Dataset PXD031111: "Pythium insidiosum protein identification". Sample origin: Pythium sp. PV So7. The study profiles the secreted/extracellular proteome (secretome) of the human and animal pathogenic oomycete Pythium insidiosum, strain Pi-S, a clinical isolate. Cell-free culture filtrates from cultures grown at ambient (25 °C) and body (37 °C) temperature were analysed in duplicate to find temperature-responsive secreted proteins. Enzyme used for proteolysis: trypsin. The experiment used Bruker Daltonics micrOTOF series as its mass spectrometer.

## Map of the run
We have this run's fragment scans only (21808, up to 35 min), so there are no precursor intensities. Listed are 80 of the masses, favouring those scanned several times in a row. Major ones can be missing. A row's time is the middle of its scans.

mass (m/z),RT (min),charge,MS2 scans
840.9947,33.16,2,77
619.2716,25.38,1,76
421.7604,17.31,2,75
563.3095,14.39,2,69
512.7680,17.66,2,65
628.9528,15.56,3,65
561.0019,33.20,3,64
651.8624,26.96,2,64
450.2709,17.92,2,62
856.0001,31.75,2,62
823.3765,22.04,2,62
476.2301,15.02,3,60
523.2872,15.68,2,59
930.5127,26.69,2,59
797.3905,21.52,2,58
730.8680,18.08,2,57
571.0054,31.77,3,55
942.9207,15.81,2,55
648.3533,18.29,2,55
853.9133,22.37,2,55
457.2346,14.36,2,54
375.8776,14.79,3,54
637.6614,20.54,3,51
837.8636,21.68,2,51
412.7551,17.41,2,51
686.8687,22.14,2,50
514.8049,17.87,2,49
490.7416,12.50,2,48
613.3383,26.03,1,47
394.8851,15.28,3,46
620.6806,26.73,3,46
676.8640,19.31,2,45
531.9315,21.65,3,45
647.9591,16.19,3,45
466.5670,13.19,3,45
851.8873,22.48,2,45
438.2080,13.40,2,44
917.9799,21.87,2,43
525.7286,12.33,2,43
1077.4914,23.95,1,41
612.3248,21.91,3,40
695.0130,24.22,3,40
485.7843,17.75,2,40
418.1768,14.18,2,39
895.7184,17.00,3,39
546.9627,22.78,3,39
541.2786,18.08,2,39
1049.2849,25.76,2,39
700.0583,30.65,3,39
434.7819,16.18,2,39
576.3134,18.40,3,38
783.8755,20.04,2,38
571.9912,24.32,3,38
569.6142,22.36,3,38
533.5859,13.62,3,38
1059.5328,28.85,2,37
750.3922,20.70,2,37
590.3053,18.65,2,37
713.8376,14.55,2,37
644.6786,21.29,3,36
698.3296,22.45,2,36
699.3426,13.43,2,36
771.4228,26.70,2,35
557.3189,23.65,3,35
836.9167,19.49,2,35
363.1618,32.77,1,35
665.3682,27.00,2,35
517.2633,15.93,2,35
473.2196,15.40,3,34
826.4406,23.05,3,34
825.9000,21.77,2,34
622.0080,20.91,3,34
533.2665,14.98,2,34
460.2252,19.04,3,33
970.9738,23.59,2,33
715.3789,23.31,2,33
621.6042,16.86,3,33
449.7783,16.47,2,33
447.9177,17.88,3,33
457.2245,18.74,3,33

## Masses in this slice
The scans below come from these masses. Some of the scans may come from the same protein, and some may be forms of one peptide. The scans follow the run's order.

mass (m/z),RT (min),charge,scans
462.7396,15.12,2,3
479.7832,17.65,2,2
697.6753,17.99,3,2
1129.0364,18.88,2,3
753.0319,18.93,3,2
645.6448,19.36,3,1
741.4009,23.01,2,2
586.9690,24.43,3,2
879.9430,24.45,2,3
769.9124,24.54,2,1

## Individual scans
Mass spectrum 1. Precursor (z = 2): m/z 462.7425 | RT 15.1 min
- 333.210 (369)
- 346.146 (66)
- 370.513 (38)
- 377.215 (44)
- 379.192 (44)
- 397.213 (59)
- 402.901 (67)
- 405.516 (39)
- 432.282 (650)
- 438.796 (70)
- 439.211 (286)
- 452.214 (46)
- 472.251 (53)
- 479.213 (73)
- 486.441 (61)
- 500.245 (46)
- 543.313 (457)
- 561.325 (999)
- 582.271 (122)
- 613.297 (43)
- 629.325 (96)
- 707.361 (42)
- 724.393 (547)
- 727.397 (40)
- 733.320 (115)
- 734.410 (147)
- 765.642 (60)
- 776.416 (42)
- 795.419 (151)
Peptide candidates:
- EAYEVSVK, probability 99%
Protein: 4-hydroxyphenylpyruvate dioxygenase (P43SY_003425, A0AAD5LL67, Pythium insidiosum)
Fragment matches: 333.210 = y3+ | 432.282 = y4+ | 561.325 = y5+ | 724.393 = y6+ | 795.419 = y7+ | 543.313 = y5-H2O+ | 707.361 = y6-NH3+ | 346.146 = b3-H2O+ | 479.213 = internal YEVS

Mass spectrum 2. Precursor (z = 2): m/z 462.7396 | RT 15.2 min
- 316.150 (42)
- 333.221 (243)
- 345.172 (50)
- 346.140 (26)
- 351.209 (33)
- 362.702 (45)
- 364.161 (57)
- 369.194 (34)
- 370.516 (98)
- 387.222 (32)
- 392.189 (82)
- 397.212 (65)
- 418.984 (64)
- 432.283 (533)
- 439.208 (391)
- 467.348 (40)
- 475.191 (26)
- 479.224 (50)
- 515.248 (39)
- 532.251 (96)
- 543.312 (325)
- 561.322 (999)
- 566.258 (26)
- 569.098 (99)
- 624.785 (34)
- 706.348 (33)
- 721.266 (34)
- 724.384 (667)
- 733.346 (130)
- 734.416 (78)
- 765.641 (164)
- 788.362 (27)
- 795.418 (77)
The same precursor as scan 1 and at about the same time. The peaks in common include scan 1's y4+, y5+, y6+ and y7+.
Peptide candidates:
- EAYEVSVK, probability 95%
Protein: 4-hydroxyphenylpyruvate dioxygenase (P43SY_003425, A0AAD5LL67, Pythium insidiosum)
Fragment matches: 432.283 = y4+ | 561.322 = y5+ | 724.384 = y6+ | 362.702 = y6++ | 795.418 = y7+ | 543.312 = y5-H2O+ | 346.140 = b3-H2O+ | 475.191 = b4-H2O+ | 316.150 = internal EVS

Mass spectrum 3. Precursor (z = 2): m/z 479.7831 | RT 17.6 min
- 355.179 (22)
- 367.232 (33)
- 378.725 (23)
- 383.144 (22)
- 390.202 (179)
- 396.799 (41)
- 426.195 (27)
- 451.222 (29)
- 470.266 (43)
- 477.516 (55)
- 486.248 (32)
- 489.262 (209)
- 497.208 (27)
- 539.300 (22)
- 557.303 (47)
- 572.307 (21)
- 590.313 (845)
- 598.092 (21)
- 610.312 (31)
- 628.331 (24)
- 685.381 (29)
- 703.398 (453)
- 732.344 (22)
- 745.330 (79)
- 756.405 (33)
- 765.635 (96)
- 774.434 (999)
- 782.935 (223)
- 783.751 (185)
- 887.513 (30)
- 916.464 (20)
Peptide candidates:
- ALAITVGDAK, probability 99%
Protein: 4-hydroxyphenylpyruvate dioxygenase (P43SY_003425, A0AAD5LL67, Pythium insidiosum)
Fragment matches: 390.202 = y4+ | 489.262 = y5+ | 590.313 = y6+ | 703.398 = y7+ | 774.434 = y8+ | 887.513 = y9+ | 572.307 = y6-H2O+ | 685.381 = y7-H2O+

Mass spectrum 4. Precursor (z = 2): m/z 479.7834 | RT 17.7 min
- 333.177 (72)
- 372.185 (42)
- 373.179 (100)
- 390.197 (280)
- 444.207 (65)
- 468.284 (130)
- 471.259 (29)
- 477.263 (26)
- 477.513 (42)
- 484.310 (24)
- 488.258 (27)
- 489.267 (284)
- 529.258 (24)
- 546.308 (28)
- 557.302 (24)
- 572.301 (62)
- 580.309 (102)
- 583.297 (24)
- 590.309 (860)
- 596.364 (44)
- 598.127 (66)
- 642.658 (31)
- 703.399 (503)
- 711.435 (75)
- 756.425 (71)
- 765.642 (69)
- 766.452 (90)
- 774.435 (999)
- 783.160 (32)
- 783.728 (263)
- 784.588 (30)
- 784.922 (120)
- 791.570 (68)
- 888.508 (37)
The same precursor as scan 3 and at about the same time. The peaks in common include that scan's y4+, y5+, y6+, y7+ and y8+.
Peptide candidates:
- ALAITVGDAK, probability 99%
Protein: 4-hydroxyphenylpyruvate dioxygenase (P43SY_003425, A0AAD5LL67, Pythium insidiosum)
Fragment matches: 333.177 = y3+ | 390.197 = y4+ | 489.267 = y5+ | 590.309 = y6+ | 703.399 = y7+ | 774.435 = y8+ | 372.185 = y4-H2O+ | 471.259 = y5-H2O+ | 572.301 = y6-H2O+ | 756.425 = y8-H2O+

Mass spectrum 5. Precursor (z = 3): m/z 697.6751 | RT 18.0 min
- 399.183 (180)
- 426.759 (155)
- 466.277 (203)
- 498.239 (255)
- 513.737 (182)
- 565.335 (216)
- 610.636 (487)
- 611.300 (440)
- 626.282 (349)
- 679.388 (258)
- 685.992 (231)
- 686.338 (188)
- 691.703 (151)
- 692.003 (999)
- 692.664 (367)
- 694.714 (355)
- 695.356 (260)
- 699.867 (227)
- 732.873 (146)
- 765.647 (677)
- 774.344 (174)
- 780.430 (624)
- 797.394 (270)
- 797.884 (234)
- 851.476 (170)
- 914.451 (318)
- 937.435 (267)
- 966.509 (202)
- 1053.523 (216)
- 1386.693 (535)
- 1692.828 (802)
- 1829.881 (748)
Peptide candidates:
- FNHVEFYTSDATNVYKR, probability 99%
Protein: 4-hydroxyphenylpyruvate dioxygenase (P43SY_003425, A0AAD5LL67, Pythium insidiosum)
Fragment matches: 466.277 = y3+ | 565.335 = y4+ | 679.388 = y5+ | 780.430 = y6+ | 851.476 = y7+ | 966.509 = y8+ | 1053.523 = y9+ | 732.873 = y12++ | 797.394 = y13++ | 1692.828 = y14+ | 1829.881 = y15+ | 610.636 = y15+++ | 399.183 = b3+ | 498.239 = b4+ | 774.344 = b6+ | 937.435 = b7+ | 692.003 = precursor-NH3+++

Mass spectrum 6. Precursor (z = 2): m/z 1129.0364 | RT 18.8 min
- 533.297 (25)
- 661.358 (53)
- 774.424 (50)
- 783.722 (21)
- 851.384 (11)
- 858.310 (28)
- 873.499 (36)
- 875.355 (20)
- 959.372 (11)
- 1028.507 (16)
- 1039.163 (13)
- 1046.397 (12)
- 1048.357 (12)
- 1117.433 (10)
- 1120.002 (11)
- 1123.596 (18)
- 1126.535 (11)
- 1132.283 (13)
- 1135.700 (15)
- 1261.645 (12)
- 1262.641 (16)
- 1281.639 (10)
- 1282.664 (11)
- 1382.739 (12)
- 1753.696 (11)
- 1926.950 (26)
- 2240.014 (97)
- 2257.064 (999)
Peptide candidates:
- SDQSTNNQTSASYVIQSGEIK, probability 90%
Protein: 4-hydroxyphenylpyruvate dioxygenase (P43SY_003425, A0AAD5LL67, Pythium insidiosum)
Fragment matches: 533.297 = y5+ | 661.358 = y6+ | 774.424 = y7+ | 873.499 = y8+ | 1123.596 = y10+ | 1382.739 = y13+ | 1926.950 = y18+ | 875.355 = b8+ | 858.310 = b8-NH3+ | 959.372 = b9-NH3+ | 1046.397 = b10-NH3+ | 1117.433 = b11-NH3+ | 2257.064 = precursor+

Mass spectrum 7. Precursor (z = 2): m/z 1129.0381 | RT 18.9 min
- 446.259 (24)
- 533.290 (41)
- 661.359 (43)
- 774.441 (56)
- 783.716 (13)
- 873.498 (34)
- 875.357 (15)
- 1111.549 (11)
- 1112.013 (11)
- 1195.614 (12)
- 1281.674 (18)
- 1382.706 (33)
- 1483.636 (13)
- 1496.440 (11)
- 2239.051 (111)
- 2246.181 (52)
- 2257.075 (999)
Same precursor as scan 6 and at about the same time. The peaks in common include that scan's b8+, y5+, y6+, y7+ and y8+.
Peptide candidates:
- SDQSTNNQTSASYVIQSGEIK, probability 90%
Protein: 4-hydroxyphenylpyruvate dioxygenase (P43SY_003425, A0AAD5LL67, Pythium insidiosum)
Fragment matches: 446.259 = y4+ | 533.290 = y5+ | 661.359 = y6+ | 774.441 = y7+ | 873.498 = y8+ | 1281.674 = y12+ | 1382.706 = y13+ | 875.357 = b8+ | 1483.636 = b14+ | 2257.075 = precursor+

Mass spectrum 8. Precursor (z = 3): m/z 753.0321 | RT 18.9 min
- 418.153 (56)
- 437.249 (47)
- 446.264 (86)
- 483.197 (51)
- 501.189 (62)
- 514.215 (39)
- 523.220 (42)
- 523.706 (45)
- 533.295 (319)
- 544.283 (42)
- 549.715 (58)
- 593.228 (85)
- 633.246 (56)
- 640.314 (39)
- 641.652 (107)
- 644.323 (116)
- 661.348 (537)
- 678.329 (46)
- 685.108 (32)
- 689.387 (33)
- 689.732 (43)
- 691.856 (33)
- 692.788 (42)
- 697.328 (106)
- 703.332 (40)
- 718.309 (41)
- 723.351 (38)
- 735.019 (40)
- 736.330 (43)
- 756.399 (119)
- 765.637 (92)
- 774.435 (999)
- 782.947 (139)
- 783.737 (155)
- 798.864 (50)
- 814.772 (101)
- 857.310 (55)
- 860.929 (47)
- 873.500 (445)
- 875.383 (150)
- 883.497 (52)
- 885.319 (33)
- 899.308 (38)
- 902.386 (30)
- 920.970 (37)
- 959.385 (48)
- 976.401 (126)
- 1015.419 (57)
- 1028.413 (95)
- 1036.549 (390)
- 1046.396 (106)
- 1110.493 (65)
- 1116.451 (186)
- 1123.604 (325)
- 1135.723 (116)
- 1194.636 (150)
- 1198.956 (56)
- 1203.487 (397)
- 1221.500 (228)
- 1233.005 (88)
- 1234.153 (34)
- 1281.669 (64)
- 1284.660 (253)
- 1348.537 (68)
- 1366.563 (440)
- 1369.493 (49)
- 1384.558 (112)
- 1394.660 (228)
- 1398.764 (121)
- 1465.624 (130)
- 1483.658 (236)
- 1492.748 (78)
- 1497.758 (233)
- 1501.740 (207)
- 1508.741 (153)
Same neutral mass as scan 7, in a different charge state and at about the same time. Shared peaks include scan 7's b14+, y4+, y5+, y6+, y7+, y8+ and y12+.
Peptide candidates:
- SDQSTNNQTSASYVIQSGEIK, probability 99%
Protein: 4-hydroxyphenylpyruvate dioxygenase (P43SY_003425, A0AAD5LL67, Pythium insidiosum)
Fragment matches: 446.264 = y4+ | 533.295 = y5+ | 661.348 = y6+ | 774.435 = y7+ | 873.500 = y8+ | 437.249 = y8++ | 1036.549 = y9+ | 1123.604 = y10+ | 1194.636 = y11+ | 1281.669 = y12+ | 691.856 = y13++ | 418.153 = b4+ | 633.246 = b6+ | 976.401 = b9+ | 1221.500 = b12+ | 1384.558 = b13+ | 1483.658 = b14+ | 644.323 = y6-NH3+ | 1492.748 = y14-H2O+ | 860.929 = y16-H2O++ | 501.189 = b5-H2O+ | 959.385 = b9-NH3+ | 1046.396 = b10-NH3+ | 1116.451 = b11-H2O+ | 1203.487 = b12-H2O+ | 1366.563 = b13-H2O+ | 1465.624 = b14-H2O+

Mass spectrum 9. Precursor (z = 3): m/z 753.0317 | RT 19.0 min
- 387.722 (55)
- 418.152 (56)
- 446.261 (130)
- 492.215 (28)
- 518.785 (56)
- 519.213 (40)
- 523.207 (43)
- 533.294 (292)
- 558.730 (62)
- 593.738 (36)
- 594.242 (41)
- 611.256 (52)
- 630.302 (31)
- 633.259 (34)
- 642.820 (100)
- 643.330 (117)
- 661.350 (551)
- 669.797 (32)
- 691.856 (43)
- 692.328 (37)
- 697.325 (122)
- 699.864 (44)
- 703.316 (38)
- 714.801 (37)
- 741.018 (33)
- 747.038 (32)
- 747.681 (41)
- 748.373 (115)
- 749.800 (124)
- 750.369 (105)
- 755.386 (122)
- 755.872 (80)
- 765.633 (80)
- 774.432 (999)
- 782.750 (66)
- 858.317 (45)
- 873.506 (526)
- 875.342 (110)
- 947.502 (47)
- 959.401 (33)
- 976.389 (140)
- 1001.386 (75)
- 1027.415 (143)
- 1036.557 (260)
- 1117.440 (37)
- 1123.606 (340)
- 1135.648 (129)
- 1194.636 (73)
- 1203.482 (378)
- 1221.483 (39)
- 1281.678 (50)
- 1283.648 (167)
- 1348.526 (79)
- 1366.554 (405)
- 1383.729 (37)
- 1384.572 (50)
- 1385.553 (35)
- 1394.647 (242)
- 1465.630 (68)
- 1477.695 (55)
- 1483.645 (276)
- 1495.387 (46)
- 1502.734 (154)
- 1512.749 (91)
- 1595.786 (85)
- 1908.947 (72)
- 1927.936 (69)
The same precursor as scan 8 and at about the same time. The peaks in common include scan 8's y6+, y7+, y8+, y9+, y10+, y11+, y12+ and y13++.
Peptide candidates:
- SDQSTNNQTSASYVIQSGEIK, probability 99%
Protein: 4-hydroxyphenylpyruvate dioxygenase (P43SY_003425, A0AAD5LL67, Pythium insidiosum)
Fragment matches: 446.261 = y4+ | 533.294 = y5+ | 661.350 = y6+ | 774.432 = y7+ | 387.722 = y7++ | 873.506 = y8+ | 1036.557 = y9+ | 518.785 = y9++ | 1123.606 = y10+ | 1194.636 = y11+ | 1281.678 = y12+ | 691.856 = y13++ | 418.152 = b4+ | 519.213 = b5+ | 633.259 = b6+ | 875.342 = b8+ | 976.389 = b9+ | 1221.483 = b12+ | 1384.572 = b13+ | 1483.645 = b14+ | 643.330 = y6-H2O+ | 1908.947 = y18-H2O+ | 858.317 = b8-NH3+ | 1117.440 = b11-NH3+ | 1203.482 = b12-H2O+ | 1366.554 = b13-H2O+ | 1465.630 = b14-H2O+

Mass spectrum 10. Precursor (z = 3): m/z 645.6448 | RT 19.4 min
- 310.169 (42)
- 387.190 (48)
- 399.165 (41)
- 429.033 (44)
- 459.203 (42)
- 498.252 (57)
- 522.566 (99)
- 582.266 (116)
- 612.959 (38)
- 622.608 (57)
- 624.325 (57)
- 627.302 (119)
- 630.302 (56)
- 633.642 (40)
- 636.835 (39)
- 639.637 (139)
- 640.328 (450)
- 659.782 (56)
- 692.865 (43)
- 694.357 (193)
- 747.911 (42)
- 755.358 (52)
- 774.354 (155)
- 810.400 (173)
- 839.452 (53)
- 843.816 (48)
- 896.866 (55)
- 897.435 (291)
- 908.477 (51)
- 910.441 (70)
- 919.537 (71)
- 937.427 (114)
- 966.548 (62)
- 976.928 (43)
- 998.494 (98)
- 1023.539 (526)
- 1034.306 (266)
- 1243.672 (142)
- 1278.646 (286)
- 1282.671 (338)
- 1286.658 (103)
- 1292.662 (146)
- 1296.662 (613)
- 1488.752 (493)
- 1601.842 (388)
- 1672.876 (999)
Compared with scan 5, the neutral mass is about 156.09 Da lighter. The peaks in common include scan 5's b6+ and b7+. Moved by the same mass: that scan's y6+ to 624.325 (y5+ here), y8+ to 810.400 (y7+ here), y9+ to 897.435 (y8+ here).
Peptide candidates:
- FNHVEFYTSDATNVYK, probability 90%
Protein: 4-hydroxyphenylpyruvate dioxygenase (P43SY_003425, A0AAD5LL67, Pythium insidiosum)
Fragment matches: 624.325 = y5+ | 810.400 = y7+ | 897.435 = y8+ | 998.494 = y9+ | 498.252 = b4+ | 774.354 = b6+ | 937.427 = b7+ | 639.637 = precursor-H2O+++

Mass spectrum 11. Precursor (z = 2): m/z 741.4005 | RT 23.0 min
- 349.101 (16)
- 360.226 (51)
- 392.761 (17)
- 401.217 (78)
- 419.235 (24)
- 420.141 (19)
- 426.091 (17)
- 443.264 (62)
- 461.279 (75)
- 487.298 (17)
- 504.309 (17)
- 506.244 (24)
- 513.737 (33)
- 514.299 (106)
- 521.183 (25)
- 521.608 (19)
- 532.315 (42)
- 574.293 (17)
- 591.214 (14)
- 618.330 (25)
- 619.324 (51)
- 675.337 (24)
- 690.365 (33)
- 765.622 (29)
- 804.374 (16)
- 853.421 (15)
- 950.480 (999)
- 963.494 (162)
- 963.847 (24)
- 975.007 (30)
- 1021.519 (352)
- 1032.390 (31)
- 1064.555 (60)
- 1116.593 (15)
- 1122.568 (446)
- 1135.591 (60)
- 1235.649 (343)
Peptide candidates:
- FVITAPYALETEK, probability 99%
Protein: 4-hydroxyphenylpyruvate dioxygenase (P43SY_003425, A0AAD5LL67, Pythium insidiosum)
Fragment matches: 506.244 = y4+ | 619.324 = y5+ | 690.365 = y6+ | 853.421 = y7+ | 950.480 = y8+ | 1021.519 = y9+ | 1122.568 = y10+ | 1235.649 = y11+ | 618.330 = y11++ | 360.226 = b3+ | 461.279 = b4+ | 532.315 = b5+ | 443.264 = b4-H2O+ | 514.299 = b5-H2O+ | 675.337 = internal PYALET

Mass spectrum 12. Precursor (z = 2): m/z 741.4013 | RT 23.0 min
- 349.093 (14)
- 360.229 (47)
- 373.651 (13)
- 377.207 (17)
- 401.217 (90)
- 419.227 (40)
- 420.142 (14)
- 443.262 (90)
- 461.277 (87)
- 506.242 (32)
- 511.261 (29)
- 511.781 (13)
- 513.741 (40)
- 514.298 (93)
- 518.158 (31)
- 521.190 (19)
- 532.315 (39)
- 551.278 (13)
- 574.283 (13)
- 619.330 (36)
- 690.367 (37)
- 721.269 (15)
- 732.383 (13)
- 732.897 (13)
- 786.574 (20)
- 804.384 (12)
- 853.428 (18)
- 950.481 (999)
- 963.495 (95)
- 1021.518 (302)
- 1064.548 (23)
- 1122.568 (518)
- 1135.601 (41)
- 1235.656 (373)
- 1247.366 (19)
Same precursor as scan 11 and at about the same time. The peaks in common include that scan's y4+, y5+, y6+, y7+, y8+, y9+, y10+ and y11+.
Peptide candidates:
- FVITAPYALETEK, probability 99%
Protein: 4-hydroxyphenylpyruvate dioxygenase (P43SY_003425, A0AAD5LL67, Pythium insidiosum)
Fragment matches: 377.207 = y3+ | 506.242 = y4+ | 619.330 = y5+ | 690.367 = y6+ | 853.428 = y7+ | 950.481 = y8+ | 1021.518 = y9+ | 511.261 = y9++ | 1122.568 = y10+ | 1235.656 = y11+ | 360.229 = b3+ | 461.277 = b4+ | 532.315 = b5+ | 443.262 = b4-H2O+ | 514.298 = b5-H2O+ | 732.383 = precursor-H2O++ | 732.897 = precursor-NH3++ | 574.283 = internal PYALE

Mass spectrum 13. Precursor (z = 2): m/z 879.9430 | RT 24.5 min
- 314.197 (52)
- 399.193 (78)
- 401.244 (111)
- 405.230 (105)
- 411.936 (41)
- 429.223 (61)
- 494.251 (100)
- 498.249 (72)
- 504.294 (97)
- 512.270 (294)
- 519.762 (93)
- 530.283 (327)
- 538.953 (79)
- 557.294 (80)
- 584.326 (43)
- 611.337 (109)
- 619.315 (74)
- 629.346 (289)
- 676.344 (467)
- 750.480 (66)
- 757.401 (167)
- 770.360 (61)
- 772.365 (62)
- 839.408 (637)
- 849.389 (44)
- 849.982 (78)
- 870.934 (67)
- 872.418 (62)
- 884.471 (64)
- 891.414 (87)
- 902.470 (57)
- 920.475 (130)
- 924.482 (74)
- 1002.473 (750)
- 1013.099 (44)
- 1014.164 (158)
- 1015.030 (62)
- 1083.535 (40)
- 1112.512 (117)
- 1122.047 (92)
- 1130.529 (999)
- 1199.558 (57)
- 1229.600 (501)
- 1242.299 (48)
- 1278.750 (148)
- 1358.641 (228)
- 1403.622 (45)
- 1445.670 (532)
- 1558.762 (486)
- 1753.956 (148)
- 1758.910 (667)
Peptide candidates:
- TVLSEVQYYGDVVMR, probability 99%
Protein: 4-hydroxyphenylpyruvate dioxygenase (P43SY_003425, A0AAD5LL67, Pythium insidiosum)
Fragment matches: 405.230 = y3+ | 504.294 = y4+ | 619.315 = y5+ | 676.344 = y6+ | 839.408 = y7+ | 1002.473 = y8+ | 1130.529 = y9+ | 1229.600 = y10+ | 1358.641 = y11+ | 1445.670 = y12+ | 1558.762 = y13+ | 401.244 = b4+ | 530.283 = b5+ | 629.346 = b6+ | 757.401 = b7+ | 920.475 = b8+ | 1083.535 = b9+ | 1112.512 = y9-H2O+ | 512.270 = b5-H2O+ | 611.337 = b6-H2O+ | 902.470 = b8-H2O+ | 870.934 = precursor-H2O++

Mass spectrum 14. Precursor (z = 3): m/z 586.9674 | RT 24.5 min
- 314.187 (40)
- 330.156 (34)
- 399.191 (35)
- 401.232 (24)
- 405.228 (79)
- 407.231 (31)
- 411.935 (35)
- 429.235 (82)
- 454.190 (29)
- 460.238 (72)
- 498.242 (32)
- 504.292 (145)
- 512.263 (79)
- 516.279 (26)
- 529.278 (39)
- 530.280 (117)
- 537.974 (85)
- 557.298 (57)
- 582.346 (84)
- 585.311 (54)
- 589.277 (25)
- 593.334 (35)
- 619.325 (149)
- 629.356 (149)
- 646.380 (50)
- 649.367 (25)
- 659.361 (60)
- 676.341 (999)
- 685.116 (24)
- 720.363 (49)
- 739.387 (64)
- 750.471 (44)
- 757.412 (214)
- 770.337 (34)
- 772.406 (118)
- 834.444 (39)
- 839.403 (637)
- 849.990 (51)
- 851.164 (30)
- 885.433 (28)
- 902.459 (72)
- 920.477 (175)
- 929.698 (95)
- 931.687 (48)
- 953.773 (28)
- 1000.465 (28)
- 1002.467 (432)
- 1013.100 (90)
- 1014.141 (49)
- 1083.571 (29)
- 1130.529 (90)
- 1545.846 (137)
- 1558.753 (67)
Same neutral mass as scan 13, at another charge and at about the same time. Shared peaks include that scan's y3+, y4+, y5+, y6+, y7+, y8+, y9+ and y13+.
Peptide candidates:
- TVLSEVQYYGDVVMR, probability 99%
Protein: 4-hydroxyphenylpyruvate dioxygenase (P43SY_003425, A0AAD5LL67, Pythium insidiosum)
Fragment matches: 405.228 = y3+ | 504.292 = y4+ | 619.325 = y5+ | 676.341 = y6+ | 839.403 = y7+ | 1002.467 = y8+ | 1130.529 = y9+ | 1558.753 = y13+ | 401.232 = b4+ | 530.280 = b5+ | 629.356 = b6+ | 757.412 = b7+ | 920.477 = b8+ | 330.156 = y6-NH3++ | 512.263 = b5-H2O+ | 739.387 = b7-H2O+ | 902.459 = b8-H2O+ | 429.235 = internal VLSE

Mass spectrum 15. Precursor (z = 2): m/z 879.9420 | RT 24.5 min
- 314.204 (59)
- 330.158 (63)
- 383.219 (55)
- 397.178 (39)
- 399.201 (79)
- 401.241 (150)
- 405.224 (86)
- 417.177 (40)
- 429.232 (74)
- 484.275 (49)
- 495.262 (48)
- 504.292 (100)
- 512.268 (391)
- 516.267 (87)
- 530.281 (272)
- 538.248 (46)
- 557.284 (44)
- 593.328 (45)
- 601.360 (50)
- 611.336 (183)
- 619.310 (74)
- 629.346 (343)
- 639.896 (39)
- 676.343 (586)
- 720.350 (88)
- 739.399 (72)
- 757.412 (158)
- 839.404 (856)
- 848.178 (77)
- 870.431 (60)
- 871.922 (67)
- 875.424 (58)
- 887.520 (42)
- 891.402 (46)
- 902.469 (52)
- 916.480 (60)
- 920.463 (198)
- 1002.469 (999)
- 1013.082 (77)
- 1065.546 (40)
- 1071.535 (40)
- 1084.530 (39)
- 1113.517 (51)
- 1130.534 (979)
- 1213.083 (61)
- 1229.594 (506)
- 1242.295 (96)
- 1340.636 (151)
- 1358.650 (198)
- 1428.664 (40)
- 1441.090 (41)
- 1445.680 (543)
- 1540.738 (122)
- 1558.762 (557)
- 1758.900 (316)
The same precursor as scan 13 and at about the same time. Recurring here: that scan's y6+, y7+, y8+, y9+, y10+, y11+, y12+ and y13+.
Peptide candidates:
- TVLSEVQYYGDVVMR, probability 99%
Protein: 4-hydroxyphenylpyruvate dioxygenase (P43SY_003425, A0AAD5LL67, Pythium insidiosum)
Fragment matches: 405.224 = y3+ | 504.292 = y4+ | 676.343 = y6+ | 839.404 = y7+ | 1002.469 = y8+ | 1130.534 = y9+ | 1229.594 = y10+ | 1358.650 = y11+ | 1445.680 = y12+ | 1558.762 = y13+ | 314.204 = b3+ | 401.241 = b4+ | 530.281 = b5+ | 629.346 = b6+ | 757.412 = b7+ | 920.463 = b8+ | 1113.517 = y9-NH3+ | 1340.636 = y11-H2O+ | 1428.664 = y12-NH3+ | 1540.738 = y13-H2O+ | 512.268 = b5-H2O+ | 611.336 = b6-H2O+ | 739.399 = b7-H2O+ | 902.469 = b8-H2O+ | 1065.546 = b9-H2O+ | 429.232 = internal VLSE

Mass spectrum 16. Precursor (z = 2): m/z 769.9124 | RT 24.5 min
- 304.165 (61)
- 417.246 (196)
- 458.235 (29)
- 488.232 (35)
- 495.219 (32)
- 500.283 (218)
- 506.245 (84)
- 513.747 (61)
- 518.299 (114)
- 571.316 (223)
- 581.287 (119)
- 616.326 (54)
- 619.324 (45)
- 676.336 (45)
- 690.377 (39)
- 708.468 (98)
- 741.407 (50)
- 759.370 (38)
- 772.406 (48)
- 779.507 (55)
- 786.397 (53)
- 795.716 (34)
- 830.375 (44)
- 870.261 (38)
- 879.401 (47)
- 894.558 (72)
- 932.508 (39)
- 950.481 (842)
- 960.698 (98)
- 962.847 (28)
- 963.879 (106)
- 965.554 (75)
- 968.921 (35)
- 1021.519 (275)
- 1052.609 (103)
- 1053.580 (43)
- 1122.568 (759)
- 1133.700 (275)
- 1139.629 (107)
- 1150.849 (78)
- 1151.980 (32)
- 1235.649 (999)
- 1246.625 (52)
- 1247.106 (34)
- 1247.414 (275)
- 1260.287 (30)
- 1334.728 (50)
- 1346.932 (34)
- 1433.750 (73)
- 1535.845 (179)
Relative to scan 12, this peptide measures about 57.02 Da heavier. The peaks in common include that scan's y4+, y5+, y8+, y9+, y10+ and y11+. Shifted by that mass: scan 12's b3+ to 417.246, b4+ to 518.299.
Peptide candidates:
- (cam)-FVITAPYALETEK, probability 85%
- anything else, probability 15%
Protein: 4-hydroxyphenylpyruvate dioxygenase (P43SY_003425, A0AAD5LL67, Pythium insidiosum)
Fragment matches: 506.245 = y4+ | 619.324 = y5+ | 950.481 = y8+ | 1021.519 = y9+ | 1122.568 = y10+ | 1235.649 = y11+ | 1334.728 = y12+ | 304.165 = b2+ | 417.246 = b3+ | 518.299 = b4+ | 488.232 = y4-H2O+ | 500.283 = b4-H2O+

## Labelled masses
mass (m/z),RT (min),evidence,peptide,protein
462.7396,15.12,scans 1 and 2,EAYEVSVK,4-hydroxyphenylpyruvate dioxygenase (A0AAD5LL67)
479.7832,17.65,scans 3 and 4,ALAITVGDAK,4-hydroxyphenylpyruvate dioxygenase (A0AAD5LL67)
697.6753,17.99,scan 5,FNHVEFYTSDATNVYKR,4-hydroxyphenylpyruvate dioxygenase (A0AAD5LL67)
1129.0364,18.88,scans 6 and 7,SDQSTNNQTSASYVIQSGEIK,4-hydroxyphenylpyruvate dioxygenase (A0AAD5LL67)
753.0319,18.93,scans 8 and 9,SDQSTNNQTSASYVIQSGEIK,4-hydroxyphenylpyruvate dioxygenase (A0AAD5LL67)
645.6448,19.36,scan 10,FNHVEFYTSDATNVYK,4-hydroxyphenylpyruvate dioxygenase (A0AAD5LL67)
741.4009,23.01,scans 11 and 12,FVITAPYALETEK,4-hydroxyphenylpyruvate dioxygenase (A0AAD5LL67)
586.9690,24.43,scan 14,TVLSEVQYYGDVVMR,4-hydroxyphenylpyruvate dioxygenase (A0AAD5LL67)
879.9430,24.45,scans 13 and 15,TVLSEVQYYGDVVMR,4-hydroxyphenylpyruvate dioxygenase (A0AAD5LL67)
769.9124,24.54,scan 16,(cam)-FVITAPYALETEK,4-hydroxyphenylpyruvate dioxygenase (A0AAD5LL67)

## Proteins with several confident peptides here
- Scans 1, 2, 3, 4, 5, 6, 7, 8, 9, 10, 11, 12, 13, 14, 15 and 16: 7 peptides of 4-hydroxyphenylpyruvate dioxygenase (P43SY_003425, A0AAD5LL67, Pythium insidiosum). These scans cover residues 46-62, 75-108, 137-154 and 175-189 of its 433 residues.